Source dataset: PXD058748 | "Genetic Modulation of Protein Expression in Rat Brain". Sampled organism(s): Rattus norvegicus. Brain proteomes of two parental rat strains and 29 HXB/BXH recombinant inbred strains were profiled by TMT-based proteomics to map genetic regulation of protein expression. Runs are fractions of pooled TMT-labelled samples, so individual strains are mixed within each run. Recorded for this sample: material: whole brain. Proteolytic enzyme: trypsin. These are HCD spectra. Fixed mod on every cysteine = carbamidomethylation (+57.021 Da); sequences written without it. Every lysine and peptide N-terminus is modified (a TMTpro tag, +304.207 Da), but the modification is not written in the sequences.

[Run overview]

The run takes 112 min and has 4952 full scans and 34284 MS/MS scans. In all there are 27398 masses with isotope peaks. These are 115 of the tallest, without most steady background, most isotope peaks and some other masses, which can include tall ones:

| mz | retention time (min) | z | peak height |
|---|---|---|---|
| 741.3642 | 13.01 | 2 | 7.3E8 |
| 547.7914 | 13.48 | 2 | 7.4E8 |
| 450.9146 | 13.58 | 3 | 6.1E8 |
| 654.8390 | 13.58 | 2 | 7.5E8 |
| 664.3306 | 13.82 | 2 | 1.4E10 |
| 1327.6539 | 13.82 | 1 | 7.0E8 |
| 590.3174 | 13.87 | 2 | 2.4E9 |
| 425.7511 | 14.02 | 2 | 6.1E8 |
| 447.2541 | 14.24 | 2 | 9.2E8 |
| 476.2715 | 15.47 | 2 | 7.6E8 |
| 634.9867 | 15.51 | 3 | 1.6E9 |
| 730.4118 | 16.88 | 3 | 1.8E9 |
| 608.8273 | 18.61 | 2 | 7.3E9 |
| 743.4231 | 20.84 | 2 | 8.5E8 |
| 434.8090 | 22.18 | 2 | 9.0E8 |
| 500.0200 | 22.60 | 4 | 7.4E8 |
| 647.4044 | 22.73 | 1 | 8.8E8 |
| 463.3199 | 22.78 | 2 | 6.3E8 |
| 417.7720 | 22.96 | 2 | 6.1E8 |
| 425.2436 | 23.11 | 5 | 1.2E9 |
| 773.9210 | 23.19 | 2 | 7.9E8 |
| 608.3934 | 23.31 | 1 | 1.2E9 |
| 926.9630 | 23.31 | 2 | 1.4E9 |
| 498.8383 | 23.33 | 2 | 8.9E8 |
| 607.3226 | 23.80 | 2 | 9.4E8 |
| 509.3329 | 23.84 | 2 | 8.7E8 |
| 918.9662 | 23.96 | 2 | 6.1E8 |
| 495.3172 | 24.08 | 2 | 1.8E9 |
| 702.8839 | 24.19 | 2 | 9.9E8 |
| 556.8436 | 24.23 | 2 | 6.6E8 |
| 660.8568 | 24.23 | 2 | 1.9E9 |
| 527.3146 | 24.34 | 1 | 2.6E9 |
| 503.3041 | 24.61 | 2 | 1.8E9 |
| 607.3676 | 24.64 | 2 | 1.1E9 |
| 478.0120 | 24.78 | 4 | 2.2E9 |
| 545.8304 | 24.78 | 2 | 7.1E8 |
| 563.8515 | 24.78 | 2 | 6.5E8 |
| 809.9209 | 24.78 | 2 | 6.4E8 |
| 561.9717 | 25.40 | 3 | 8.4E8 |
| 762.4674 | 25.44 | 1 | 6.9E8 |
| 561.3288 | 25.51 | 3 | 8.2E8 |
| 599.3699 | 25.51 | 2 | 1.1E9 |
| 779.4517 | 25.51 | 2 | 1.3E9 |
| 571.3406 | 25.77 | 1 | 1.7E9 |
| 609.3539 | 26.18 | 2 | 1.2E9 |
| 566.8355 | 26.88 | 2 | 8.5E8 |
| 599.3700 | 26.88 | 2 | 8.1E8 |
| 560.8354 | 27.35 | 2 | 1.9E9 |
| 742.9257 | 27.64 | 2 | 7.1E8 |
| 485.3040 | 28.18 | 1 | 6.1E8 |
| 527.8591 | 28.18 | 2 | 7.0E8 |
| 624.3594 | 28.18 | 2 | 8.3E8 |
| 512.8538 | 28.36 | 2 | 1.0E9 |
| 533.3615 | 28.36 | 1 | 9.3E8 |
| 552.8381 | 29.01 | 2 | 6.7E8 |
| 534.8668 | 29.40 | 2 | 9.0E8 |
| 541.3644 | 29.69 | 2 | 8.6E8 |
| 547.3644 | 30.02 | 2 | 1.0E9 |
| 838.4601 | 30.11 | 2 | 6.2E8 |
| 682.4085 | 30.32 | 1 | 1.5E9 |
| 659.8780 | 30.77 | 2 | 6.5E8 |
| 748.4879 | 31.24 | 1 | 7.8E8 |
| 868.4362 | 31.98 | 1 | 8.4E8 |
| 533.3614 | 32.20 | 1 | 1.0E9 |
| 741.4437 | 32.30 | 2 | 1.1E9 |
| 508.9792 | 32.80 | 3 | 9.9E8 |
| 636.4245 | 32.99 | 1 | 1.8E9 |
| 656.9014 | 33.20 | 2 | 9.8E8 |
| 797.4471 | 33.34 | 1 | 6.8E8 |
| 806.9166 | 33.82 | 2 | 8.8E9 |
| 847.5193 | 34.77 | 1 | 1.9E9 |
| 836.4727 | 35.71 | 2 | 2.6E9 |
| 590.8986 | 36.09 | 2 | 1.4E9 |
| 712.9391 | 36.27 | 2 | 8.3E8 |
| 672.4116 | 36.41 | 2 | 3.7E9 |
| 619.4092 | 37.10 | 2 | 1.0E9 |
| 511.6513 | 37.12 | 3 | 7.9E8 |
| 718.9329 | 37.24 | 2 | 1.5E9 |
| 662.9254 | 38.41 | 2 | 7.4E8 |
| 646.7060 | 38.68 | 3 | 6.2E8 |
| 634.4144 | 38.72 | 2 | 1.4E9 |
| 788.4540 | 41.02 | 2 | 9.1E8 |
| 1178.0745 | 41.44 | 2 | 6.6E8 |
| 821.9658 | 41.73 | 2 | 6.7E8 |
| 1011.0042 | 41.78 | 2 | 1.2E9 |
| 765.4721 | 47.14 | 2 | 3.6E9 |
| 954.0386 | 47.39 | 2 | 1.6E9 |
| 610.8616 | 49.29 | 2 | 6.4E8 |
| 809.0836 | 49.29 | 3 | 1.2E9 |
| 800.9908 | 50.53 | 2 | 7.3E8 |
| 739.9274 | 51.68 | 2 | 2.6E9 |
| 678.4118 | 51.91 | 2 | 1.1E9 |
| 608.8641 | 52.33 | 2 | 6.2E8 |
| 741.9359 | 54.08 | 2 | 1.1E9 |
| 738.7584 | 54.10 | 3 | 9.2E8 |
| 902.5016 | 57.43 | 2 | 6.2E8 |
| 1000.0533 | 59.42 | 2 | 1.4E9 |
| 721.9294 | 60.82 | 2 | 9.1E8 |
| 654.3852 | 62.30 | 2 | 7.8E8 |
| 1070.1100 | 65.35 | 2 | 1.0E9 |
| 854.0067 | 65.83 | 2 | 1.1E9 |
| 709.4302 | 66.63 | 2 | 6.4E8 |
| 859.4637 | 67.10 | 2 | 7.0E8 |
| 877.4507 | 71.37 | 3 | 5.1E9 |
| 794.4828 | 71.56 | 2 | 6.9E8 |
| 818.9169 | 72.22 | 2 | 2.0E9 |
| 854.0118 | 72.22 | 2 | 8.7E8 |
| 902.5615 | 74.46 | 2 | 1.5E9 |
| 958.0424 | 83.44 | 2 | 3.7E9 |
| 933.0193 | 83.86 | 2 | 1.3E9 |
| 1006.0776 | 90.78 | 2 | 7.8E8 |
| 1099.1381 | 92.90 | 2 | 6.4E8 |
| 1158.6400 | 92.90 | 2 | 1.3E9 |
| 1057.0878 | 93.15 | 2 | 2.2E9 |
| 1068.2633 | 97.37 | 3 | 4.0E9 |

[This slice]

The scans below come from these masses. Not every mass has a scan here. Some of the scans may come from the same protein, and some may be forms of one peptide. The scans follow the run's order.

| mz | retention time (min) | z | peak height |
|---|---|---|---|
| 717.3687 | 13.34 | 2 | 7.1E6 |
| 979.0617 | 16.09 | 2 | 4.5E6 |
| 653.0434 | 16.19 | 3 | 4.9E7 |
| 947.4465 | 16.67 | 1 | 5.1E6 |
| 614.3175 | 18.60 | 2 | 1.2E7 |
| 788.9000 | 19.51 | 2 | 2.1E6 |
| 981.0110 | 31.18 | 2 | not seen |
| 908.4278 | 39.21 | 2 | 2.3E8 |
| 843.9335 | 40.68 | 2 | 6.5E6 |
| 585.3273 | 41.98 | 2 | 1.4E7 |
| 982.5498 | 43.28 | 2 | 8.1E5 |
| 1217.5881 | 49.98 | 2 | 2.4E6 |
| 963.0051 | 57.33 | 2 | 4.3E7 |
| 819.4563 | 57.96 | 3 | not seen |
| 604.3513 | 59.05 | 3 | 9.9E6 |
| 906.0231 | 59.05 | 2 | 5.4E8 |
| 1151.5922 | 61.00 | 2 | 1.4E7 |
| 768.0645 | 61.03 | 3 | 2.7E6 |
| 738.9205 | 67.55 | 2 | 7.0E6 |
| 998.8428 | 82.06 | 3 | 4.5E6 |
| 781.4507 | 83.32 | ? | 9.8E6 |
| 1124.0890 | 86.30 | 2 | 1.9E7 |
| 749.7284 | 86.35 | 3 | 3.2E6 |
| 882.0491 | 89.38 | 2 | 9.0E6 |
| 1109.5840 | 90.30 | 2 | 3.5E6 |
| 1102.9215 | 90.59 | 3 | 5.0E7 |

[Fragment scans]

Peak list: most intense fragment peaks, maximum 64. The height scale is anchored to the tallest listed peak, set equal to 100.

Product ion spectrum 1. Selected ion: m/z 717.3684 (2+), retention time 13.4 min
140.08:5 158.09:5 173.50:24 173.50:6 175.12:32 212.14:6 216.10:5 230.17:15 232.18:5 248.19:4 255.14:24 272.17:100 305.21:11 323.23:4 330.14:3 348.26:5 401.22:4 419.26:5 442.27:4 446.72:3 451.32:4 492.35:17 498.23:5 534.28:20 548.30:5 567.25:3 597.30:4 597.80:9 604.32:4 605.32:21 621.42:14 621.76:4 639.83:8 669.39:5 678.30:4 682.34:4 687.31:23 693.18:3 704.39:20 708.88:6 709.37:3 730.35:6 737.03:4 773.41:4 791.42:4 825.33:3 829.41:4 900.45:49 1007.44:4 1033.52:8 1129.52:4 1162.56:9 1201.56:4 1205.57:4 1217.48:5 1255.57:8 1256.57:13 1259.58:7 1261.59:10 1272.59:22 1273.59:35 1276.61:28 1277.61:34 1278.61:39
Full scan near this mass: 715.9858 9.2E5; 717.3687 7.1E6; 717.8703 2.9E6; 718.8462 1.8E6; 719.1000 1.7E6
Assignments:
m/z 175.12: y(1) +R
m/z 272.17: y(2) +P
m/z 401.22: y(3) +E
m/z 730.35: y(6) +SQN
m/z 829.41: y(7) +V
m/z 900.45: y(8) +A
m/z 419.26: b(1) +N
m/z 534.28: b(2) +D
m/z 605.32: b(3) +A
m/z 704.39: b(4) +V
m/z 791.42: b(5) +S
m/z 1033.52: b(7) +QN
m/z 1162.56: b(8) +E
m/z 158.09: y(1)-NH3
m/z 255.14: y(2)-NH3
m/z 498.23: y(4)-NH3
m/z 773.41: b(5)-H2O
m/z 216.10: int. SQ
m/z 330.14: int. SQN
m/z 305.21: whole tag
Candidate: NDAVSQNEPR
Match confidence: confident, 99%
Protein: Cadherin-related neuronal receptor c2 (Pcdhac2, Q767H7)

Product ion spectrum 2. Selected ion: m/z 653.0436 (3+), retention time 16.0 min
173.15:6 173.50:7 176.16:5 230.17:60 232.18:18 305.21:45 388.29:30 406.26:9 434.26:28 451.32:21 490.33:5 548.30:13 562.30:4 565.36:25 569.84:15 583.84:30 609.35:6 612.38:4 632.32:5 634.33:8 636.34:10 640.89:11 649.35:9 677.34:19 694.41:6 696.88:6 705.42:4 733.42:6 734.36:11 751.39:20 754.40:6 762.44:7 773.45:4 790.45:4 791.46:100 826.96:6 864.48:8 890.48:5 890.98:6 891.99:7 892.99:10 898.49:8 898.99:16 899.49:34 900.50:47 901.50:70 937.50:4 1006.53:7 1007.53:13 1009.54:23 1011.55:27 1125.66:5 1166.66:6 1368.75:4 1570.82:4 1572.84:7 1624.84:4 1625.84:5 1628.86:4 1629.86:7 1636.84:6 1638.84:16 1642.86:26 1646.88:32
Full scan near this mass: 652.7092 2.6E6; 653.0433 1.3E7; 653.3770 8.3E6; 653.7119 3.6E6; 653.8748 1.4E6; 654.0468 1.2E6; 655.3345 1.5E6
Assignments:
m/z 451.32: y(1) +K
m/z 565.36: y(2) +N
m/z 694.41: y(3) +E
m/z 791.46: y(4) +P
m/z 612.38: y(5)++ +K
m/z 640.89: y(6)++ +G
m/z 705.42: y(7)++ +E
m/z 762.44: y(8)++ +N
m/z 434.26: b(1) +E
m/z 548.30: b(2) +N
m/z 677.34: b(3) +E
m/z 734.36: b(4) +G
m/z 1166.66: b(5) +K
m/z 583.84: b(5)++
m/z 696.88: b(7)++ +PE
m/z 773.45: y(4)-H2O
m/z 406.26: a(1)
m/z 649.35: a(3)
m/z 733.42: int. NEGK
m/z 305.21: whole tag
Candidate: ENEGKPENK
Match confidence: confident, 99%
Protein: Transcription elongation factor A like 5 (Tceal5, M0RDJ7)

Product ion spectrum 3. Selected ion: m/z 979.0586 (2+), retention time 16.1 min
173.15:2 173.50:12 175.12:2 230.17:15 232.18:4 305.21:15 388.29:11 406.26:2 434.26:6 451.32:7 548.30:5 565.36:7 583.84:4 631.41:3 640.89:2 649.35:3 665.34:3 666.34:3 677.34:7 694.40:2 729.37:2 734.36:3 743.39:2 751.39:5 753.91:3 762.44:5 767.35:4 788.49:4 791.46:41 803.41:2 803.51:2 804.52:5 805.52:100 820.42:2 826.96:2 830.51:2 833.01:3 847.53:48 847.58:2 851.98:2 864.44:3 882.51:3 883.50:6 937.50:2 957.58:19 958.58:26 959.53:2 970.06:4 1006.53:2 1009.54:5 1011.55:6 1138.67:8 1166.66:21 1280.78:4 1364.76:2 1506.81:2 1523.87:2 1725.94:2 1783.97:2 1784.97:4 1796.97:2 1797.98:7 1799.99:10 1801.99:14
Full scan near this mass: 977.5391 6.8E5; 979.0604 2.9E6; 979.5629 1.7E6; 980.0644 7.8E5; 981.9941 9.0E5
The same neutral mass as scan 2, in a different charge state and at about the same time. The peaks in common include scan 2's b(5), b(5)++, y(1), y(2), y(3), y(4), y(6)++ and y(8)++.
Assignments:
m/z 451.32: y(1) +K
m/z 565.36: y(2) +N
m/z 694.40: y(3) +E
m/z 791.46: y(4) +P
m/z 1280.78: y(6) +GK
m/z 640.89: y(6)++
m/z 1523.87: y(8) +NE
m/z 762.44: y(8)++
m/z 434.26: b(1) +E
m/z 548.30: b(2) +N
m/z 677.34: b(3) +E
m/z 734.36: b(4) +G
m/z 1166.66: b(5) +K
m/z 583.84: b(5)++
m/z 1506.81: b(8) +PEN
m/z 753.91: b(8)++
m/z 406.26: a(1)
m/z 649.35: a(3)
m/z 1138.67: a(5)
m/z 970.06: precursor-H2O++
m/z 305.21: whole tag
Candidate: ENEGKPENK
Match confidence: confident, 99%
Protein: Transcription elongation factor A like 5 (Tceal5, M0RDJ7)

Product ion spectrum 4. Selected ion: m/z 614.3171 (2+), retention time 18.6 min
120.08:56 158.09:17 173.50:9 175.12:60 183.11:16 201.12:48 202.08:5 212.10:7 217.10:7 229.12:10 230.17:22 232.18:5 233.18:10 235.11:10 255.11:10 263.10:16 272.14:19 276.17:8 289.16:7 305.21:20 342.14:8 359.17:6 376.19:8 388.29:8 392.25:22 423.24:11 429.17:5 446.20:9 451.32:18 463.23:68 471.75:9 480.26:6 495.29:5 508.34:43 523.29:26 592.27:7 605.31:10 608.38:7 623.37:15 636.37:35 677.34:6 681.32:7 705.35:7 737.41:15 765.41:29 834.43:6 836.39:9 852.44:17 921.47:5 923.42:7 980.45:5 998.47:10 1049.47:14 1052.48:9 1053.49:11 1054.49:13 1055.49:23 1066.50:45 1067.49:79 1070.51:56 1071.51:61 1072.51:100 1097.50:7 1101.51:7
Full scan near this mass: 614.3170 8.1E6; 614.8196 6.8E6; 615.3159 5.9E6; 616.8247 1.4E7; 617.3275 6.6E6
Assignments:
m/z 175.12: y(1) +R
m/z 289.16: y(2) +N
m/z 376.19: y(3) +S
m/z 463.23: y(4) +S
m/z 592.27: y(5) +E
m/z 705.35: y(6) +L
m/z 836.39: y(7) +M
m/z 392.25: b(1) +S
m/z 523.29: b(2) +M
m/z 636.37: b(3) +L
m/z 765.41: b(4) +E
m/z 852.44: b(5) +S
m/z 158.09: y(1)-NH3
m/z 272.14: y(2)-NH3
m/z 359.17: y(3)-NH3
m/z 446.20: y(4)-NH3
m/z 834.43: b(5)-H2O
m/z 921.47: b(6)-H2O
m/z 495.29: a(2)
m/z 608.38: a(3)
m/z 605.31: precursor-H2O++
m/z 305.21: whole tag
Candidate: SMLESSNR
Match confidence: confident, 99%
Protein: Dystrobrevin (Dtna, A0ABK0LZA1)

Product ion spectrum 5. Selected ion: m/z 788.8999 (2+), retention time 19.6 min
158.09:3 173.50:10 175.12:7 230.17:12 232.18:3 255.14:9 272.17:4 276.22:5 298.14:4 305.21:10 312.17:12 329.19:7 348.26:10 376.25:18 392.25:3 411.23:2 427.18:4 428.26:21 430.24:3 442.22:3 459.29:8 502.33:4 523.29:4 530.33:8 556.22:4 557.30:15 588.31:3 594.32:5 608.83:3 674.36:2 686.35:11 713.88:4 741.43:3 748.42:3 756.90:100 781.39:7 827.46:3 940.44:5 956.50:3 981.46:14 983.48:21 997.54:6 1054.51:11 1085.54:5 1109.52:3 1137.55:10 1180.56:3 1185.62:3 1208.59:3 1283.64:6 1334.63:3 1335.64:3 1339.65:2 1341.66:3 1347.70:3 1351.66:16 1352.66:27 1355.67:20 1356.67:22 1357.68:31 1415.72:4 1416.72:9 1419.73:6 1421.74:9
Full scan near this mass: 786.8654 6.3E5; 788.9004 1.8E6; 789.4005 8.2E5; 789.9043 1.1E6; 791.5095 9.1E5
Assignments:
m/z 175.12: y(1) +R
m/z 272.17: y(2) +P
m/z 329.19: y(3) +G
m/z 428.26: y(4) +V
m/z 557.30: y(5) +E
m/z 686.35: y(6) +E
m/z 983.48: y(9) +PAE
m/z 1054.51: y(10) +A
m/z 376.25: b(1) +A
m/z 523.29: b(2) +M[Oxidation]
m/z 594.32: b(3) +A
m/z 158.09: y(1)-NH3
m/z 255.14: y(2)-NH3
m/z 312.17: y(3)-NH3
m/z 411.23: y(4)-NH3
m/z 1137.55: y(11)-CH4SO
m/z 459.29: b(2)-CH4SO
m/z 530.33: b(3)-CH4SO
m/z 827.46: b(6)-CH4SO
m/z 956.50: b(7)-CH4SO
m/z 1085.54: b(8)-CH4SO
m/z 348.26: a(1)
m/z 756.90: precursor-CH4SO++
m/z 298.14: int. PAE
m/z 427.18: int. PAEE
m/z 556.22: int. PAEEE
m/z 305.21: whole tag
Candidate: AM[Oxidation]APAEEEVGPR
Match confidence: confident, 99%
Protein: Calmodulin regulated spectrin-associated protein family, member 3 (Camsap3, A0A8I6AHT4)

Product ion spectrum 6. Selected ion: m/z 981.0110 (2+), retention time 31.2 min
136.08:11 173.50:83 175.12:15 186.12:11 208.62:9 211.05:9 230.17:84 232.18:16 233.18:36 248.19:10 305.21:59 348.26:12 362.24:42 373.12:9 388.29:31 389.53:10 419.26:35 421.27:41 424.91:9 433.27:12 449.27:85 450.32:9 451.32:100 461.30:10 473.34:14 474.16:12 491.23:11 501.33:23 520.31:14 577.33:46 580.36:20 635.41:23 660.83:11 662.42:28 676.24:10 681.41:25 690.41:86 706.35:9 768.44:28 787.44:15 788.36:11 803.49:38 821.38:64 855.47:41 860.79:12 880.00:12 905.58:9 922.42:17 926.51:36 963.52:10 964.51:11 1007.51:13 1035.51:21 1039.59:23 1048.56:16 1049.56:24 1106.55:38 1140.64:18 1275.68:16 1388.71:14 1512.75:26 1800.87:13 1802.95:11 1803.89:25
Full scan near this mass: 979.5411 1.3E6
Assignments:
m/z 451.32: y(1) +K
m/z 580.36: y(2) +E
m/z 681.41: y(3) +T
m/z 768.44: y(4) +S
m/z 855.47: y(5) +S
m/z 926.51: y(6) +A
m/z 1039.59: y(7) +L
m/z 520.31: y(7)++
m/z 1140.64: y(8) +T
m/z 1512.75: y(11) +PCD
m/z 362.24: b(1) +G
m/z 449.27: b(2) +S
m/z 706.35: b(4) +PC
m/z 821.38: b(5) +D
m/z 922.42: b(6) +T
m/z 1035.51: b(7) +L
m/z 1106.55: b(8) +A
m/z 421.27: a(2)
m/z 1007.51: a(7)
m/z 373.12: int. PCD
m/z 474.16: int. PCDT
m/z 305.21: whole tag
Candidate: GSPCDTLASSTEK
Match confidence: confident, 99%
Protein: Nuclear receptor coactivator (Ncoa1, A0A8I6GLM3)

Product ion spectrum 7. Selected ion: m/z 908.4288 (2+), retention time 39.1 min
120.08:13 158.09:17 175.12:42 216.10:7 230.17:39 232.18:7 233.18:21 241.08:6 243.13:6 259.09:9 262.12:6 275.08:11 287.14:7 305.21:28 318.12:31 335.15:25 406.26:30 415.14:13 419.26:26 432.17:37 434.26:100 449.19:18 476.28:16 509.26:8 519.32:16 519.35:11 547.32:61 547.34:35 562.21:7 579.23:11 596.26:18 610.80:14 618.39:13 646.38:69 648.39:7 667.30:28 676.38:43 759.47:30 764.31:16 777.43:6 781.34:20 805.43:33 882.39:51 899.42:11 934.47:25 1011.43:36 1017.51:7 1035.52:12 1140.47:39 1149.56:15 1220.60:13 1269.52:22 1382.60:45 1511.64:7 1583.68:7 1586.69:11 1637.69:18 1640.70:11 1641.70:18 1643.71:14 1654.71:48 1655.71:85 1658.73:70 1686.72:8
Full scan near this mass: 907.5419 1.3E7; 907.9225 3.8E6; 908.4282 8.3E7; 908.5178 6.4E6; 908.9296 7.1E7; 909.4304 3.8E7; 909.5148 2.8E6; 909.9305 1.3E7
Assignments:
m/z 175.12: y(1) +R
m/z 335.15: y(2) +C
m/z 449.19: y(3) +N
m/z 596.26: y(4) +F
m/z 667.30: y(5) +A
m/z 781.34: y(6) +N
m/z 882.39: y(7) +T
m/z 1011.43: y(8) +E
m/z 1140.47: y(9) +E
m/z 1269.52: y(10) +E
m/z 1382.60: y(11) +L
m/z 434.26: b(1) +E
m/z 547.34: b(2) +L
m/z 676.38: b(3) +E
m/z 805.43: b(4) +E
m/z 934.47: b(5) +E
m/z 1035.52: b(6) +T
m/z 1149.56: b(7) +N
m/z 1220.60: b(8) +A
m/z 158.09: y(1)-NH3
m/z 318.12: y(2)-NH3
m/z 432.17: y(3)-NH3
m/z 579.23: y(4)-NH3
m/z 764.31: y(6)-NH3
m/z 1017.51: b(6)-H2O
m/z 406.26: a(1)
m/z 519.35: a(2)
m/z 648.39: a(3)
m/z 777.43: a(4)
m/z 899.42: precursor-H2O++
m/z 216.10: int. TN
m/z 241.08: int. EE-H2O
m/z 243.13: int. LE
m/z 259.09: int. EE
m/z 262.12: int. FN
m/z 275.08: int. NC
m/z 287.14: int. TNA
m/z 120.08: immonium F
m/z 305.21: whole tag
Candidate: ELEEETNAFNCR
Match confidence: confident, 99%
Protein: Septin-8 (Septin8, B0BNF1)

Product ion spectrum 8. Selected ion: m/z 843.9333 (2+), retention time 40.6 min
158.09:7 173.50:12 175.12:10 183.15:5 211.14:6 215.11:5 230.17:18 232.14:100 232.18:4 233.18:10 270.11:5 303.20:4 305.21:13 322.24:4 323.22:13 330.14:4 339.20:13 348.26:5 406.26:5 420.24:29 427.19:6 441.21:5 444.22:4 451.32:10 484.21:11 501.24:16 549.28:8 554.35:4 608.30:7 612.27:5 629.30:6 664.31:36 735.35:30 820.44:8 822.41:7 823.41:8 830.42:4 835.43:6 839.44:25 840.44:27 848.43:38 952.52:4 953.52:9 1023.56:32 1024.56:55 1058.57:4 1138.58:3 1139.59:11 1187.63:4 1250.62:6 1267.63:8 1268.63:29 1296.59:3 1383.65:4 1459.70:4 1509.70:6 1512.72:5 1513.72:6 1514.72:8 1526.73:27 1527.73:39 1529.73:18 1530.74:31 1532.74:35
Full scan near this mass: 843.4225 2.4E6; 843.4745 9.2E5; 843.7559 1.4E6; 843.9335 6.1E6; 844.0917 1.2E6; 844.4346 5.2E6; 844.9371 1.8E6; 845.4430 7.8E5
Assignments:
m/z 175.12: y(1) +R
m/z 232.14: y(2) +G
m/z 444.22: y(4) +PD
m/z 501.24: y(5) +G
m/z 629.30: y(6) +Q
m/z 839.44: y(8) +PL
m/z 952.52: y(9) +L
m/z 1023.56: y(10) +A
m/z 1138.58: y(11) +D
m/z 1267.63: y(12) +E
m/z 420.24: b(1) +D
m/z 549.28: b(2) +E
m/z 664.31: b(3) +D
m/z 735.35: b(4) +A
m/z 848.43: b(5) +L
m/z 1058.57: b(7) +PL
m/z 158.09: y(1)-NH3
m/z 215.11: y(2)-NH3
m/z 330.14: y(3)-NH3
m/z 427.19: y(4)-NH3
m/z 484.21: y(5)-NH3
m/z 612.27: y(6)-NH3
m/z 822.41: y(8)-NH3
m/z 830.42: b(5)-H2O
m/z 820.44: a(5)
m/z 183.15: int. LP-CO
m/z 211.14: int. LP
m/z 270.11: int. GPD
m/z 339.20: int. PLQ
m/z 608.30: int. PLQGPD
m/z 305.21: whole tag
m/z 840.44: y(8) isotope
Candidate: DEDALPLQGPDGR
Match confidence: confident, 99%
Protein: Receptor expression-enhancing protein (Reep2, A0A0G2K1L5)

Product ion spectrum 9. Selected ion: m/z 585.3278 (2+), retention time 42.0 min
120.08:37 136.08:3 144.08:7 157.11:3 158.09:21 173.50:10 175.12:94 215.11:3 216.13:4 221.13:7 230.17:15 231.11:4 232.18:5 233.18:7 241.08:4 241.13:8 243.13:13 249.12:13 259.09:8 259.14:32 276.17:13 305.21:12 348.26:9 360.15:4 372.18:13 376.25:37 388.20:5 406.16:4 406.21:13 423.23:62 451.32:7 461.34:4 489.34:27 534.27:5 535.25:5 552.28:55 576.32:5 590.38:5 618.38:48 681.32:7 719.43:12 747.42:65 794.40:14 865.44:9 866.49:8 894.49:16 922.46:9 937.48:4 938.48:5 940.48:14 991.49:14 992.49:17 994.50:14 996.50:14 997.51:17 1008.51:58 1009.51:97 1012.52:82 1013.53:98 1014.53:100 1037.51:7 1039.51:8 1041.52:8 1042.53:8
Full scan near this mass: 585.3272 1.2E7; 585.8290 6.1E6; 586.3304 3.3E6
Assignments:
m/z 175.12: y(1) +R
m/z 276.17: y(2) +T
m/z 423.23: y(3) +F
m/z 552.28: y(4) +E
m/z 681.32: y(5) +E
m/z 794.40: y(6) +L
m/z 376.25: b(1) +A
m/z 489.34: b(2) +L
m/z 618.38: b(3) +E
m/z 747.42: b(4) +E
m/z 894.49: b(5) +F
m/z 157.11: y(1)-H2O
m/z 158.09: y(1)-NH3
m/z 259.14: y(2)-NH3
m/z 406.21: y(3)-NH3
m/z 534.27: y(4)-H2O
m/z 535.25: y(4)-NH3
m/z 348.26: a(1)
m/z 461.34: a(2)
m/z 590.38: a(3)
m/z 719.43: a(4)
m/z 866.49: a(5)
m/z 576.32: precursor-H2O++
m/z 221.13: int. FT-CO
m/z 231.11: int. FT-H2O
m/z 241.08: int. EE-H2O
m/z 243.13: int. LE
m/z 249.12: int. FT
m/z 259.09: int. EE
m/z 372.18: int. LEE
m/z 406.16: int. EEF
m/z 120.08: immonium F
m/z 305.21: whole tag
Candidate: ALEEFTR
Match confidence: confident, 99%
Protein: Dehydrogenase/reductase SDR family member 7B (Dhrs7b, Q5RJY4)

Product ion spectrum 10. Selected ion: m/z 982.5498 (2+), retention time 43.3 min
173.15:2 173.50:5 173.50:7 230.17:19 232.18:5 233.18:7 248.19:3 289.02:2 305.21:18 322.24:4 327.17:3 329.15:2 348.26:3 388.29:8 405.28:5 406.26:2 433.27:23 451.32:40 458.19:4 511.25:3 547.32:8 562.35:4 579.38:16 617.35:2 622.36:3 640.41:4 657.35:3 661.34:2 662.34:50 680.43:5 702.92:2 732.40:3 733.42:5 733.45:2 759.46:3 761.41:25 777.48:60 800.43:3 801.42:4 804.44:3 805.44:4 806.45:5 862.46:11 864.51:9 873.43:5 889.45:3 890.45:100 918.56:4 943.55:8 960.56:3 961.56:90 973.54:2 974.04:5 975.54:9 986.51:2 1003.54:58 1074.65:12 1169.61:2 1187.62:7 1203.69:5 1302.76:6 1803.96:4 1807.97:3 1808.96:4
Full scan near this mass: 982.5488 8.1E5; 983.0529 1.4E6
Assignments:
m/z 451.32: y(1) +K
m/z 579.38: y(2) +Q
m/z 680.43: y(3) +T
m/z 777.48: y(4) +P
m/z 864.51: y(5) +S
m/z 961.56: y(6) +P
m/z 1074.65: y(7) +I
m/z 1203.69: y(8) +E
m/z 1302.76: y(9) +V
m/z 433.27: b(1) +Q
m/z 547.32: b(2) +N
m/z 662.34: b(3) +D
m/z 761.41: b(4) +V
m/z 890.45: b(5) +E
m/z 1003.54: b(6) +I
m/z 1187.62: b(8) +PS
m/z 562.35: y(2)-NH3
m/z 759.46: y(4)-H2O
m/z 943.55: y(6)-H2O
m/z 873.43: b(5)-NH3
m/z 986.51: b(6)-NH3
m/z 1169.61: b(8)-H2O
m/z 405.28: a(1)
m/z 733.42: a(4)
m/z 862.46: a(5)
m/z 975.54: a(6)
m/z 973.54: precursor-H2O++
m/z 974.04: precursor-NH3++
m/z 327.17: int. PTQ
m/z 329.15: int. NDV
m/z 458.19: int. NDVE
m/z 511.25: int. PSPTQ
m/z 305.21: whole tag
Candidate: QNDVEIPSPTQK
Match confidence: confident, 99%
Protein: 3',5'-cyclic-AMP phosphodiesterase 4B (Pde4b, P14646)

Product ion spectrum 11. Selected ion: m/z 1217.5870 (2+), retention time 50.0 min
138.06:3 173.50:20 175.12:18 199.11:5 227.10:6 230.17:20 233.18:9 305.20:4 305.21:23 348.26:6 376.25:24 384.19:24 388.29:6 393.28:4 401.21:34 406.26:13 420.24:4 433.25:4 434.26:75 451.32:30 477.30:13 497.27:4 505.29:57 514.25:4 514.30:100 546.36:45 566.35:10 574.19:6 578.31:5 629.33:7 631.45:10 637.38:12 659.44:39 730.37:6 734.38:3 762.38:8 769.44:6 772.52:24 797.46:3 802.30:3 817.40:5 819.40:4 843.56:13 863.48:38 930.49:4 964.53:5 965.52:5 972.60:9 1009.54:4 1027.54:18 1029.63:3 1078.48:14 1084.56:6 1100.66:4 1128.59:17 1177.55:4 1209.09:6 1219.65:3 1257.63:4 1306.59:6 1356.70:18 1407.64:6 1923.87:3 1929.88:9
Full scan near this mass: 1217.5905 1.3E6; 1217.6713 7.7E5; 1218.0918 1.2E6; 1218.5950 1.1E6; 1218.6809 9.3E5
Assignments:
m/z 175.12: y(1) +R
m/z 401.21: y(3) +PE
m/z 514.30: y(4) +I
m/z 629.33: y(5) +D
m/z 730.37: y(6) +T
m/z 817.40: y(7) +S
m/z 930.49: y(8) +L
m/z 1027.54: y(9) +P
m/z 1128.59: y(10) +T
m/z 1257.63: y(11) +E
m/z 1356.70: y(12) +V
m/z 1929.88: y(18)
m/z 434.26: b(1) +E
m/z 505.29: b(2) +A
m/z 762.38: b(4) +PC
m/z 819.40: b(5) +G
m/z 1078.48: b(8) +SGD
m/z 1177.55: b(9) +V
m/z 1306.59: b(10) +E
m/z 1407.64: b(11) +T
m/z 384.19: y(3)-NH3
m/z 497.27: y(4)-NH3
m/z 406.26: a(1)
m/z 477.30: a(2)
m/z 734.38: a(4)
m/z 199.11: int. TP
m/z 227.10: int. PE
m/z 514.25: int. PLSTD
m/z 574.19: int. PCGSGD
m/z 305.21: whole tag
Candidate: EAPCGSGDVETPLSTDIPER
Match confidence: confident, 99%
Protein: CRACD like (Cracdl, A0A8I6AQQ3)

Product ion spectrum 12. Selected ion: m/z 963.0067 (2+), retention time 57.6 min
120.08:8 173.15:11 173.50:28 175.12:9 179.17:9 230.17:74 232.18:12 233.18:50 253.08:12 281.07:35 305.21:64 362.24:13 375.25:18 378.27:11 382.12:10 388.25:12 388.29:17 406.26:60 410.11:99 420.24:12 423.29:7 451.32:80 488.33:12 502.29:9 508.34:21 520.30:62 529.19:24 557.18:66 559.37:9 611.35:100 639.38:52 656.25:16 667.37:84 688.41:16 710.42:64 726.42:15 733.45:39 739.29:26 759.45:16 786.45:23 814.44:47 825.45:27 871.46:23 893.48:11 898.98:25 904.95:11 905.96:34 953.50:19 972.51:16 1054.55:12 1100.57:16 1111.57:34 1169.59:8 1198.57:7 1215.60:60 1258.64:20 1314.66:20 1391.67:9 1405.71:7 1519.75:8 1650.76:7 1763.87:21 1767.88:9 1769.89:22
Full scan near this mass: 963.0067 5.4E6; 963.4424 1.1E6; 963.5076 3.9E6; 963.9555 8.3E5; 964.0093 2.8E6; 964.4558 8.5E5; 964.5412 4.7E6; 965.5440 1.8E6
Assignments:
m/z 451.32: y(1) +K
m/z 611.35: y(2) +C
m/z 710.42: y(3) +V
m/z 825.45: y(4) +D
m/z 953.50: y(5) +Q
m/z 1054.55: y(6) +T
m/z 1111.57: y(7) +G
m/z 1258.64: y(8) +F
m/z 1405.71: y(9) +F
m/z 1519.75: y(10) +N
m/z 406.26: b(1) +T
m/z 520.30: b(2) +N
m/z 667.37: b(3) +F
m/z 814.44: b(4) +F
m/z 871.46: b(5) +G
m/z 972.51: b(6) +T
m/z 1100.57: b(7) +Q
m/z 1215.60: b(8) +D
m/z 1314.66: b(9) +V
m/z 502.29: b(2)-H2O
m/z 1198.57: b(8)-NH3
m/z 378.27: a(1)
m/z 639.38: a(3)
m/z 786.45: a(4)
m/z 120.08: immonium F
m/z 305.21: whole tag
Candidate: TNFFGTQDVCK
Match confidence: confident, 99%
Protein: Carbonyl reductase [NADPH] 1 (Cbr1, P47727)

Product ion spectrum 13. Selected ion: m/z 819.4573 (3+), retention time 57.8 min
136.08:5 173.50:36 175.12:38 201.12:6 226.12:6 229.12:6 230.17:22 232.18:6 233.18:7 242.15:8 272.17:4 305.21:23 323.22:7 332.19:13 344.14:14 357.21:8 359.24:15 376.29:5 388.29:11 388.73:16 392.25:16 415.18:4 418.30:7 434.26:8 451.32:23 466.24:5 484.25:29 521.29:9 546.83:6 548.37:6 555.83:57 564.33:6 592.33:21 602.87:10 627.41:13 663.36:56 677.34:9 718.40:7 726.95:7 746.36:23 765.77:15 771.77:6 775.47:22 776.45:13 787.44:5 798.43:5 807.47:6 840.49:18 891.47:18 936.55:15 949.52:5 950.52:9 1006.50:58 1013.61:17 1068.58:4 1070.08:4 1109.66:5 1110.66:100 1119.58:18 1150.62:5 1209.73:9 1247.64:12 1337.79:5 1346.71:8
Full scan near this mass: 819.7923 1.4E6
Assignments:
m/z 175.12: y(1) +R
m/z 484.25: y(4) +PPD
m/z 1013.61: y(6) +PK
m/z 1110.66: y(7) +P
m/z 555.83: y(7)++
m/z 1209.73: y(8) +V
m/z 1337.79: y(9) +Q
m/z 392.25: b(1) +S
m/z 521.29: b(2) +E
m/z 592.33: b(3) +A
m/z 663.36: b(4) +A
m/z 776.45: b(5) +L
m/z 891.47: b(6) +D
m/z 1006.50: b(7) +D
m/z 1119.58: b(8) +L
m/z 1247.64: b(9) +Q
m/z 1346.71: b(10) +V
m/z 466.24: y(4)-H2O
m/z 546.83: y(7)-H2O++
m/z 564.33: a(3)
m/z 201.12: int. LD-CO
m/z 229.12: int. LD
m/z 242.15: int. LQ
m/z 344.14: int. LDD
m/z 415.18: int. ALDD
m/z 627.41: int. PPK
m/z 936.55: int. PPKPPD
m/z 305.21: whole tag
Candidate: SEAALDDLQVPPKPPDR
Match confidence: confident, 99%
Protein: CRACD like (Cracdl, A0A8I6AQQ3)

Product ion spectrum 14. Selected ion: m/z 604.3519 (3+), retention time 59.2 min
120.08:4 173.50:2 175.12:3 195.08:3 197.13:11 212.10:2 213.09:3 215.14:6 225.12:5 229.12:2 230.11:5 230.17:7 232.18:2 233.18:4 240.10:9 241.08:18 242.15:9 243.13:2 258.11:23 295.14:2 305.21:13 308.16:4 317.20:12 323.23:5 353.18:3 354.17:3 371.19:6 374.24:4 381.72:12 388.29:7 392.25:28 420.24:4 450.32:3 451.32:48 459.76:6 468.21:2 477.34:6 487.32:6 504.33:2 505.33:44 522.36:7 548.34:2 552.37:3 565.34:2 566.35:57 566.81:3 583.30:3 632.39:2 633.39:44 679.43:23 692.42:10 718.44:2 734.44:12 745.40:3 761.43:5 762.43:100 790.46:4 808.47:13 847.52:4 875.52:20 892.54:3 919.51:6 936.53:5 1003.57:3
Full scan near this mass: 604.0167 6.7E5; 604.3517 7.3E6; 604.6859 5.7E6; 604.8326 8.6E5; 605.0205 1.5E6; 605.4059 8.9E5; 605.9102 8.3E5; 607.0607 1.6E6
Assignments:
m/z 451.32: y(1) +K
m/z 566.35: y(2) +D
m/z 679.43: y(3) +L
m/z 808.47: y(4) +E
m/z 936.53: y(5) +Q
m/z 392.25: b(1) +S
m/z 505.33: b(2) +I
m/z 633.39: b(3) +Q
m/z 762.43: b(4) +E
m/z 875.52: b(5) +I
m/z 1003.57: b(6) +Q
m/z 548.34: y(2)-H2O
m/z 790.46: y(4)-H2O
m/z 919.51: y(5)-NH3
m/z 459.76: y(5)-H2O++
m/z 487.32: b(2)-H2O
m/z 745.40: b(4)-NH3
m/z 477.34: a(2)
m/z 734.44: a(4)
m/z 847.52: a(5)
m/z 215.14: int. EI-CO
m/z 225.12: int. EI-H2O
m/z 229.12: int. LD
m/z 230.11: int. QE-CO
m/z 240.10: int. QE-H2O
m/z 242.15: int. IQ
m/z 243.13: int. EI
m/z 258.11: int. QE
m/z 353.18: int. IQE-H2O
m/z 371.19: int. IQE
m/z 305.21: whole tag
Candidate: SIQEIQELDK
Match confidence: confident, 99%
Protein: Rho GDP-dissociation inhibitor 1 (Arhgdia, Q5XI73)

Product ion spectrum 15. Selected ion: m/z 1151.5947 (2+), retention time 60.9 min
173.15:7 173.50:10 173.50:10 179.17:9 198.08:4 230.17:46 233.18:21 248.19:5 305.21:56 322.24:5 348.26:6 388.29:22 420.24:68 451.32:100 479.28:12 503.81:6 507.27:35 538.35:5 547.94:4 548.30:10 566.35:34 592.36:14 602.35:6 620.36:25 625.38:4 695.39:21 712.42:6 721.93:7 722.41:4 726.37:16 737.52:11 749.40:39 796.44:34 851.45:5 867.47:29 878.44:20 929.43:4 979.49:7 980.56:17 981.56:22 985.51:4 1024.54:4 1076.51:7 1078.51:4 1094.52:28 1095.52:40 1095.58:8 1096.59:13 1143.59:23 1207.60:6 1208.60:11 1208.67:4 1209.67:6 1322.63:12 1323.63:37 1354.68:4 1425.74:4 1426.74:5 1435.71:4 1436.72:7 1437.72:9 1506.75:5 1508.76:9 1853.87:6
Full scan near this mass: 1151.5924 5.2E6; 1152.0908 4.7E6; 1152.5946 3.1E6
Assignments:
m/z 451.32: y(1) +K
m/z 566.35: y(2) +D
m/z 695.39: y(3) +E
m/z 796.44: y(4) +T
m/z 867.47: y(5) +A
m/z 980.56: y(6) +I
m/z 1095.58: y(7) +D
m/z 548.30: y(7)++
m/z 1208.67: y(8) +I
m/z 420.24: b(1) +D
m/z 507.27: b(2) +S
m/z 620.36: b(3) +L
m/z 749.40: b(4) +E
m/z 878.44: b(5) +E
m/z 979.49: b(6) +T
m/z 1094.52: b(7) +D
m/z 1207.60: b(8) +I
m/z 1322.63: b(9) +D
m/z 1435.71: b(10) +I
m/z 1506.75: b(11) +A
m/z 602.35: b(3)-H2O
m/z 1076.51: b(7)-H2O
m/z 479.28: a(2)
m/z 592.36: a(3)
m/z 305.21: whole tag
m/z 1209.67: y(8) isotope
m/z 1436.72: b(10) isotope
m/z 1437.72: b(10) 2nd isotope
Candidate: DSLEETDIDIATEDK
Match confidence: confident, 99%
Protein: 3',5'-cyclic-AMP phosphodiesterase 4B (Pde4b, P14646)

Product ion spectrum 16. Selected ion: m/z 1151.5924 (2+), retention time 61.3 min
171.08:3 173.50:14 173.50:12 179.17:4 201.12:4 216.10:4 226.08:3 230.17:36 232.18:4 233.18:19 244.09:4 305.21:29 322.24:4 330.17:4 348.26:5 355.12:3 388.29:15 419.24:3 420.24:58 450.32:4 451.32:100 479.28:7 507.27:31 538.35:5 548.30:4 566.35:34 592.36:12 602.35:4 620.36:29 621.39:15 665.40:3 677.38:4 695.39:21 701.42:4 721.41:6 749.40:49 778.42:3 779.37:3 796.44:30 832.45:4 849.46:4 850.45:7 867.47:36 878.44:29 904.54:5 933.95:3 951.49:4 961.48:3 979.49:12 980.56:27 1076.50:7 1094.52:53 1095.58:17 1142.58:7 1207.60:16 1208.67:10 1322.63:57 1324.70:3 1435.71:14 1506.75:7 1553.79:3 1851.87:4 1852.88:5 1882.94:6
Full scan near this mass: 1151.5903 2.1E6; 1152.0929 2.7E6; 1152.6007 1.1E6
The same precursor as scan 15 and at about the same time. The peaks in common include scan 15's y(2), y(3), y(4), y(5), y(6), y(7), y(7)++ and y(8).
Assignments:
m/z 451.32: y(1) +K
m/z 566.35: y(2) +D
m/z 695.39: y(3) +E
m/z 796.44: y(4) +T
m/z 867.47: y(5) +A
m/z 980.56: y(6) +I
m/z 1095.58: y(7) +D
m/z 548.30: y(7)++
m/z 1208.67: y(8) +I
m/z 1553.79: y(11) +ETD
m/z 1882.94: y(14) +SLE
m/z 420.24: b(1) +D
m/z 507.27: b(2) +S
m/z 620.36: b(3) +L
m/z 749.40: b(4) +E
m/z 878.44: b(5) +E
m/z 979.49: b(6) +T
m/z 1094.52: b(7) +D
m/z 1207.60: b(8) +I
m/z 1322.63: b(9) +D
m/z 1435.71: b(10) +I
m/z 1506.75: b(11) +A
m/z 1851.87: b(14) +TED
m/z 677.38: y(3)-H2O
m/z 778.42: y(4)-H2O
m/z 849.46: y(5)-H2O
m/z 850.45: y(5)-NH3
m/z 602.35: b(3)-H2O
m/z 961.48: b(6)-H2O
m/z 1076.50: b(7)-H2O
m/z 479.28: a(2)
m/z 592.36: a(3)
m/z 721.41: a(4)
m/z 951.49: a(6)
m/z 1142.58: precursor-H2O++
m/z 201.12: int. SL
m/z 330.17: int. SLE
m/z 305.21: whole tag
m/z 1852.88: b(14) isotope
Candidate: DSLEETDIDIATEDK
Match confidence: confident, 99%
Protein: 3',5'-cyclic-AMP phosphodiesterase 4B (Pde4b, P14646)

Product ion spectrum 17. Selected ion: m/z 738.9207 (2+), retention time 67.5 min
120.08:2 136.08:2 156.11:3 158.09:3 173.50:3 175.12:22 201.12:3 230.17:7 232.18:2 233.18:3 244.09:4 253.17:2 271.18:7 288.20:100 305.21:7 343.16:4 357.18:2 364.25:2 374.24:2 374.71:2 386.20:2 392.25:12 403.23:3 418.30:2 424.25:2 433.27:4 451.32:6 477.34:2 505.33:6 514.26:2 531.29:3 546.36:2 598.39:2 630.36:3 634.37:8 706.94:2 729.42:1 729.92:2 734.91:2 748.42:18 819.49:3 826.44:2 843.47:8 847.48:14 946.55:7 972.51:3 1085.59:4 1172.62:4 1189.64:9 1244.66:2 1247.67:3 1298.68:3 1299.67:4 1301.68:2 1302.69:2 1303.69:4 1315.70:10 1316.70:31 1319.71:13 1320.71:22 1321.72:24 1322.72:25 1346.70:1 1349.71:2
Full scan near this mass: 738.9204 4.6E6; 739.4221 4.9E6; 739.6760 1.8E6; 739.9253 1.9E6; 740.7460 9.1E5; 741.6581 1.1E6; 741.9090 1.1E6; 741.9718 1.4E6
Assignments:
m/z 175.12: y(1) +R
m/z 288.20: y(2) +L
m/z 403.23: y(3) +D
m/z 531.29: y(4) +Q
m/z 630.36: y(5) +V
m/z 729.42: y(6) +V
m/z 843.47: y(7) +N
m/z 972.51: y(8) +E
m/z 1085.59: y(9) +I
m/z 392.25: b(1) +S
m/z 505.33: b(2) +I
m/z 634.37: b(3) +E
m/z 748.42: b(4) +N
m/z 847.48: b(5) +V
m/z 946.55: b(6) +V
m/z 1189.64: b(8) +QD
m/z 158.09: y(1)-NH3
m/z 271.18: y(2)-NH3
m/z 386.20: y(3)-NH3
m/z 514.26: y(4)-NH3
m/z 826.44: y(7)-NH3
m/z 364.25: a(1)
m/z 477.34: a(2)
m/z 819.49: a(5)
m/z 729.92: precursor-H2O++
m/z 244.09: int. EN
m/z 343.16: int. ENV
m/z 357.18: int. IEN
m/z 305.21: whole tag
Candidate: SIENVVQDLR
Match confidence: confident, 99%
Protein: Tryptophan 5-hydroxylase 2 (Tph2, Q8CGU9)

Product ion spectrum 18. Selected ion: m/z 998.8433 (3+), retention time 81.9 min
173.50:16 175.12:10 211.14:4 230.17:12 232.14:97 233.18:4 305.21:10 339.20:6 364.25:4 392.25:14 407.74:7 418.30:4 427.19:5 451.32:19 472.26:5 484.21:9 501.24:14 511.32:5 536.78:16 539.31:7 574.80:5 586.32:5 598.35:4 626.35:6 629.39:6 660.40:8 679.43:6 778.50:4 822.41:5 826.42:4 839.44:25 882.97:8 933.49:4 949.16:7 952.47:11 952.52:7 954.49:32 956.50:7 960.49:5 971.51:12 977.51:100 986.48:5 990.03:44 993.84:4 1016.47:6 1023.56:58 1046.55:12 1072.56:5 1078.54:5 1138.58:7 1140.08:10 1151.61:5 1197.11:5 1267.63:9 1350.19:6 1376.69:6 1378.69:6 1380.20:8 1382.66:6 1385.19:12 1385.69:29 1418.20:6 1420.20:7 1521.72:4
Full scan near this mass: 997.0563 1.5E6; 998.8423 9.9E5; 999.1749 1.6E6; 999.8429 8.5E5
Relative to scan 8, this peptide measures about 1307.66 Da heavier. The peaks in common include scan 8's y(1), y(2), y(5), y(8), y(9), y(10), y(11) and y(12).
Assignments:
m/z 175.12: y(1) +R
m/z 232.14: y(2) +G
m/z 501.24: y(5) +GPD
m/z 839.44: y(8) +PLQ
m/z 952.52: y(9) +L
m/z 1023.56: y(10) +A
m/z 1138.58: y(11) +D
m/z 1267.63: y(12) +E
m/z 1382.66: y(13) +D
m/z 826.42: y(15)++ +IR
m/z 882.97: y(16)++ +L
m/z 933.49: y(17)++ +T
m/z 990.03: y(18)++ +L
m/z 392.25: b(1) +S
m/z 539.31: b(2) +F
m/z 626.35: b(3) +S
m/z 1016.47: b(6) +M[Oxidation]QD
m/z 986.48: b(14)++
m/z 1078.54: b(16)++ +AL
m/z 427.19: y(4)-NH3
m/z 484.21: y(5)-NH3
m/z 822.41: y(8)-NH3
m/z 1521.72: y(14)-NH3
m/z 952.47: b(6)-CH4SO
m/z 364.25: a(1)
m/z 511.32: a(2)
m/z 598.35: a(3)
m/z 977.51: precursor-CH4SO+++
m/z 211.14: int. LP
m/z 339.20: int. PLQ
m/z 305.21: whole tag
Candidate: SFSM[Oxidation]QDLTLIRDEDALPLQGPDGR
Match confidence: confident, 99%
Protein: Receptor expression-enhancing protein (Reep2, A0A0G2K1L5)

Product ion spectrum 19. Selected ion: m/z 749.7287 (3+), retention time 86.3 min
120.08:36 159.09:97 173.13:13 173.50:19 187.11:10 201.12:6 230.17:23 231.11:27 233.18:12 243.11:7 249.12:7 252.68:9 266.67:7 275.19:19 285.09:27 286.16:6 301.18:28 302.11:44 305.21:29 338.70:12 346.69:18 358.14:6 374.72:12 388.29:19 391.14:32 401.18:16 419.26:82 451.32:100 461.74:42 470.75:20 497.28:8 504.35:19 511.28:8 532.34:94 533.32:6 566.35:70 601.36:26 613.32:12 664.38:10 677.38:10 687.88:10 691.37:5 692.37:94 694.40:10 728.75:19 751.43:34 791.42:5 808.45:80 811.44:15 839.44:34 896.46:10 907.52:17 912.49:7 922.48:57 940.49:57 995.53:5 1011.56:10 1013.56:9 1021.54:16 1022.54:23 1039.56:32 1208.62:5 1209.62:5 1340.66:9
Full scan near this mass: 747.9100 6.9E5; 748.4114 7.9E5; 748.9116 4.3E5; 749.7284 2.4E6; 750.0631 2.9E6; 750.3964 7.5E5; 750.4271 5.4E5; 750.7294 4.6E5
Assignments:
m/z 451.32: y(1) +K
m/z 566.35: y(2) +D
m/z 694.40: y(3) +Q
m/z 751.43: y(4) +G
m/z 808.45: y(5) +G
m/z 907.52: y(6) +V
m/z 1022.54: y(7) +D
m/z 1208.62: y(8) +W
m/z 419.26: b(1) +N
m/z 532.34: b(2) +I
m/z 692.37: b(3) +C
m/z 839.44: b(4) +F
m/z 940.49: b(5) +T
m/z 1039.56: b(6) +V
m/z 1340.66: b(8) +WD
m/z 677.38: y(3)-NH3
m/z 338.70: y(3)-H2O++
m/z 791.42: y(5)-NH3
m/z 922.48: b(5)-H2O
m/z 1021.54: b(6)-H2O
m/z 504.35: a(2)
m/z 664.38: a(3)
m/z 811.44: a(4)
m/z 912.49: a(5)
m/z 1011.56: a(6)
m/z 173.13: int. TV-CO
m/z 201.12: int. TV
m/z 231.11: int. FT-H2O
m/z 243.11: int. GGQ
m/z 249.12: int. FT
m/z 286.16: int. VW
m/z 302.11: int. WD
m/z 358.14: int. GGQD
m/z 401.18: int. VWD
m/z 120.08: immonium F
m/z 159.09: immonium W
m/z 305.21: whole tag
m/z 1209.62: y(8) isotope
Candidate: NICFTVWDVGGQDK
Match confidence: confident, 99%
Protein: ADP-ribosylation factor 5 (Arf5, P84083) (or a close relative)

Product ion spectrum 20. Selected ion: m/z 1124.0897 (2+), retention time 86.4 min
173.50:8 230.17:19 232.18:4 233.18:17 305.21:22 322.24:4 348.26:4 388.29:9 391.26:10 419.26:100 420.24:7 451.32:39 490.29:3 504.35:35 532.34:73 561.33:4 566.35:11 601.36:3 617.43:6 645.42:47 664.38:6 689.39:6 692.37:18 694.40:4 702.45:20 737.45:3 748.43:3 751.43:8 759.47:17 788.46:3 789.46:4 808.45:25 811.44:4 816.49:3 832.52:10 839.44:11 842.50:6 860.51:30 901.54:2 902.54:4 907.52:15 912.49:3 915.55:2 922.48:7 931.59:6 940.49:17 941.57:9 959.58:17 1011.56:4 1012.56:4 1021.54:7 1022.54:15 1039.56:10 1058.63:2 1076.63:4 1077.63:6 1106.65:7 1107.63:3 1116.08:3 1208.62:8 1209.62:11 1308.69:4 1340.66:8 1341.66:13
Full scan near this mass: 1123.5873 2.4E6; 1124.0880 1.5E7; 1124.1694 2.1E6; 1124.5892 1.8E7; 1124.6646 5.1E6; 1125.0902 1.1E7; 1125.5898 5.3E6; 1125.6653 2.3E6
The same neutral mass as scan 19, at another charge and at about the same time. Recurring here: that scan's y(1), y(2), y(3), y(4), y(5), y(6), y(7) and y(8).
Assignments:
m/z 451.32: y(1) +K
m/z 566.35: y(2) +D
m/z 694.40: y(3) +Q
m/z 751.43: y(4) +G
m/z 808.45: y(5) +G
m/z 907.52: y(6) +V
m/z 1022.54: y(7) +D
m/z 1208.62: y(8) +W
m/z 419.26: b(1) +N
m/z 532.34: b(2) +I
m/z 692.37: b(3) +C
m/z 839.44: b(4) +F
m/z 940.49: b(5) +T
m/z 1039.56: b(6) +V
m/z 1340.66: b(8) +WD
m/z 922.48: b(5)-H2O
m/z 1021.54: b(6)-H2O
m/z 391.26: a(1)
m/z 504.35: a(2)
m/z 664.38: a(3)
m/z 811.44: a(4)
m/z 912.49: a(5)
m/z 1011.56: a(6)
m/z 305.21: whole tag
m/z 1012.56: a(6) isotope
m/z 1209.62: y(8) isotope
Candidate: NICFTVWDVGGQDK
Match confidence: confident, 99%
Protein: ADP-ribosylation factor 5 (Arf5, P84083) (or a close relative)

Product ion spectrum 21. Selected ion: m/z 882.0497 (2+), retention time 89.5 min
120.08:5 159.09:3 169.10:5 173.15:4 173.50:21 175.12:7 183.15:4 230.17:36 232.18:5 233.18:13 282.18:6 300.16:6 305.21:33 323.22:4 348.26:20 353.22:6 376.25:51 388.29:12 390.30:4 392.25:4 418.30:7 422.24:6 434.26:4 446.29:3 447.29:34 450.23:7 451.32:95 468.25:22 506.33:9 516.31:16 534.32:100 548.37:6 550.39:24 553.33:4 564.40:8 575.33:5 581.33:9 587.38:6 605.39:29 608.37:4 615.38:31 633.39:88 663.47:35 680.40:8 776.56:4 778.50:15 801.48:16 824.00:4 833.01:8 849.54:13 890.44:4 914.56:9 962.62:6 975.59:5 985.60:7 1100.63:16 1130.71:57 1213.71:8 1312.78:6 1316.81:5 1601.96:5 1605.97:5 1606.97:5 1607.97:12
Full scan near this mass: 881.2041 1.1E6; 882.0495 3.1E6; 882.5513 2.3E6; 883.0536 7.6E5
Assignments:
m/z 451.32: y(1) +K
m/z 550.39: y(2) +V
m/z 663.47: y(3) +L
m/z 778.50: y(4) +D
m/z 849.54: y(5) +A
m/z 962.62: y(6) +L
m/z 1130.71: y(8) +PA
m/z 1316.81: y(10) +SV
m/z 376.25: b(1) +A
m/z 447.29: b(2) +A
m/z 534.32: b(3) +S
m/z 633.39: b(4) +V
m/z 801.48: b(6) +PA
m/z 914.56: b(7) +L
m/z 985.60: b(8) +A
m/z 1100.63: b(9) +D
m/z 1213.71: b(10) +L
m/z 1312.78: b(11) +V
m/z 516.31: b(3)-H2O
m/z 615.38: b(4)-H2O
m/z 348.26: a(1)
m/z 506.33: a(3)
m/z 605.39: a(4)
m/z 169.10: int. PA
m/z 282.18: int. PAL
m/z 300.16: int. LAD
m/z 353.22: int. PALA
m/z 468.25: int. PALAD
m/z 581.33: int. PALADL
m/z 305.21: whole tag
Candidate: AASVPALADLVK
Match confidence: confident, 99%
Protein: SH3 and multiple ankyrin repeat domains protein 2 (Shank2, Q9QX74)

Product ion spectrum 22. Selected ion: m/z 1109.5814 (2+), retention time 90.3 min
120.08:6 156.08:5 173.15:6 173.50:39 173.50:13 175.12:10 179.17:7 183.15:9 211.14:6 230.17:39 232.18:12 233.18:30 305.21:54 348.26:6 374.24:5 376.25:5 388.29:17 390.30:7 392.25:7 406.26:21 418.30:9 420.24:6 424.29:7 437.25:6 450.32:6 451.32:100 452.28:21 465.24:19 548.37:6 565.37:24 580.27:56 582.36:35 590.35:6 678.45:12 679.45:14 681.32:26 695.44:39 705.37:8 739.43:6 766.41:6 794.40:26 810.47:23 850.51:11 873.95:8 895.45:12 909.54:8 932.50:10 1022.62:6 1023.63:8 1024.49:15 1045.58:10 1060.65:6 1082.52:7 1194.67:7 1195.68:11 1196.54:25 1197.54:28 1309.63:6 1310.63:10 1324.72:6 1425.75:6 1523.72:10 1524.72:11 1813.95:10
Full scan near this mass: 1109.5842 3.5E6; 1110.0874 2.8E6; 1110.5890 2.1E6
Assignments:
m/z 451.32: y(1) +K
m/z 582.36: y(2) +M
m/z 695.44: y(3) +L
m/z 810.47: y(4) +D
m/z 909.54: y(5) +V
m/z 1022.62: y(6) +L
m/z 1194.67: y(8) +GD
m/z 465.24: b(1) +C
m/z 580.27: b(2) +D
m/z 681.32: b(3) +T
m/z 794.40: b(4) +L
m/z 895.45: b(5) +T
m/z 1024.49: b(6) +E
m/z 1196.54: b(8) +GD
m/z 1309.63: b(9) +L
m/z 1523.72: b(11) +VD
m/z 437.25: a(1)
m/z 766.41: a(4)
m/z 305.21: whole tag
m/z 1023.63: y(6) isotope
m/z 1195.68: y(8) isotope
m/z 1197.54: b(8) isotope
m/z 1524.72: b(11) isotope
Candidate: CDTLTEGDLVDLMK
Match confidence: confident, 99%
Protein: Carbonyl reductase [NADPH] 3 (Cbr3, B2GV72)

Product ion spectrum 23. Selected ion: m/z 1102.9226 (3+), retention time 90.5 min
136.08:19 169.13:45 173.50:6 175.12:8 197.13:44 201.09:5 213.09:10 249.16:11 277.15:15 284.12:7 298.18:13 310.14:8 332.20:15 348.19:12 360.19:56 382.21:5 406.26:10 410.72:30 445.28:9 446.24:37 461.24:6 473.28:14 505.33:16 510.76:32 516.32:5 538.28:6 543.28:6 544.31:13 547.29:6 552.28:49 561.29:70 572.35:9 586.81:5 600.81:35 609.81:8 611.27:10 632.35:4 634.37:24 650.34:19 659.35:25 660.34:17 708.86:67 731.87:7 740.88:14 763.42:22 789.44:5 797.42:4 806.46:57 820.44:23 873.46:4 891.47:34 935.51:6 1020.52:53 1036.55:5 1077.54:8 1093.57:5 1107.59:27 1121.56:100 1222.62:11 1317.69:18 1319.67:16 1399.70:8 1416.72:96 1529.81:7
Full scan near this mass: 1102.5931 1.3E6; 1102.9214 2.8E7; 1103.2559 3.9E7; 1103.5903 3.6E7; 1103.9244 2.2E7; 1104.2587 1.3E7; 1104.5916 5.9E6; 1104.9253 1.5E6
Assignments:
m/z 175.12: y(1) +R
m/z 572.35: y(5)
m/z 806.46: y(7) +PH
m/z 935.51: y(8) +E
m/z 1036.55: y(9) +T
m/z 1107.59: y(10) +A
m/z 1222.62: y(11) +D
m/z 1319.67: y(12) +P
m/z 660.34: y(12)++
m/z 1416.72: y(13) +P
m/z 708.86: y(13)++
m/z 1529.81: y(14) +L
m/z 406.26: b(1) +T
m/z 505.33: b(2) +V
m/z 634.37: b(3) +E
m/z 763.42: b(4) +E
m/z 820.44: b(5) +G
m/z 891.47: b(6) +A
m/z 1020.52: b(7) +E
m/z 1121.56: b(8) +T
m/z 1317.69: b(10) +PV
m/z 789.44: y(7)-NH3
m/z 1399.70: y(13)-NH3
m/z 873.46: b(6)-H2O
m/z 1093.57: a(8)
m/z 169.13: int. PV-CO
m/z 197.13: int. PV
m/z 201.09: int. AE
m/z 213.09: int. PD
m/z 249.16: int. YL-CO
m/z 277.15: int. YL
m/z 284.12: int. PDA
m/z 298.18: int. TPV
m/z 310.14: int. PPD
m/z 348.19: int. YLA
m/z 360.19: int. PVY
m/z 461.24: int. TPVY
m/z 473.28: int. PVYL
m/z 544.31: int. PVYLA
m/z 611.27: int. PPDATE
m/z 632.35: int. PHGQLV
m/z 136.08: immonium Y
Candidate: TVEEGAETPVYLALLPPDATEPHGQLVR
Match confidence: confident, 99%
Protein: Carbonyl reductase [NADPH] 3 (Cbr3, B2GV72)

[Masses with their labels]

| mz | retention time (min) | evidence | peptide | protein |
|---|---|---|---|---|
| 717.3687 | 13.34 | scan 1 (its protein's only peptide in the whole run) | NDAVSQNEPR | Pcdhac2 (rests on one peptide) |
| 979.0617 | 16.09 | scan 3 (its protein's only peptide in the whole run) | ENEGKPENK | Tceal5 (rests on one peptide) |
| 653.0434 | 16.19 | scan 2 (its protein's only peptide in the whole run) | ENEGKPENK | Tceal5 (rests on one peptide) |
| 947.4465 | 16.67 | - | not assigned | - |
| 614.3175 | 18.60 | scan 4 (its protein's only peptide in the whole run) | SMLESSNR | Dtna (rests on one peptide) |
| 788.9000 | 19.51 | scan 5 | AM[Oxidation]APAEEEVGPR | Camsap3 |
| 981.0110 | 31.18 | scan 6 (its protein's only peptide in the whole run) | GSPCDTLASSTEK | Ncoa1 (rests on one peptide) |
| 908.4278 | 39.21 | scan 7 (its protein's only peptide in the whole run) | ELEEETNAFNCR | Septin8 (rests on one peptide) |
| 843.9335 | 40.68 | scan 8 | DEDALPLQGPDGR | Reep2 |
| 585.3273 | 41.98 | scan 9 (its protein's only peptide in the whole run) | ALEEFTR | Dhrs7b (rests on one peptide) |
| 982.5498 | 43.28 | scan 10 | QNDVEIPSPTQK | Pde4b |
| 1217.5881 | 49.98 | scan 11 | EAPCGSGDVETPLSTDIPER | Cracdl |
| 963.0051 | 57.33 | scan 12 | TNFFGTQDVCK | Cbr1 |
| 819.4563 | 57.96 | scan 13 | SEAALDDLQVPPKPPDR | Cracdl |
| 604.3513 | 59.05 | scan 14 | SIQEIQELDK | Arhgdia |
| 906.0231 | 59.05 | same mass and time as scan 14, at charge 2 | SIQEIQELDK | Arhgdia |
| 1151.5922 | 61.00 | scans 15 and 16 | DSLEETDIDIATEDK | Pde4b |
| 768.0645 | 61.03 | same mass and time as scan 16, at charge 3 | DSLEETDIDIATEDK | Pde4b |
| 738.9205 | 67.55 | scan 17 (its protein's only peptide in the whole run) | SIENVVQDLR | Tph2 (rests on one peptide) |
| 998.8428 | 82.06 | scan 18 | SFSM[Oxidation]QDLTLIRDEDALPLQGPDGR | Reep2 |
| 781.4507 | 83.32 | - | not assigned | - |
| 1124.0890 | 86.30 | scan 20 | NICFTVWDVGGQDK | Arf5 (or a close relative) |
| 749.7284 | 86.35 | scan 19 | NICFTVWDVGGQDK | Arf5 (or a close relative) |
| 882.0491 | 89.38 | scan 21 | AASVPALADLVK | Shank2 |
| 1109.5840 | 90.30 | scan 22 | CDTLTEGDLVDLMK | Cbr3 |
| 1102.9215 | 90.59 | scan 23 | TVEEGAETPVYLALLPPDATEPHGQLVR | Cbr3 |

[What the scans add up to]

- Scans 8 and 18: 2 peptides of Receptor expression-enhancing protein (Reep2, A0A0G2K1L5). These scans cover residues 157-180 of its 261 residues.
- Scans 10, 15 and 16: 2 peptides of 3',5'-cyclic-AMP phosphodiesterase 4B (Pde4b, P14646). These scans cover residues 283-294 and 717-731 of its 736 residues.
- Scans 11 and 13: 2 peptides of CRACD like (Cracdl, A0A8I6AQQ3). These scans cover residues 421-440 and 812-828 of its 1160 residues.
- Scans 22 and 23: 2 peptides of Carbonyl reductase [NADPH] 3 (Cbr3, B2GV72). These scans cover residues 160-173 and 243-270 of its 277 residues.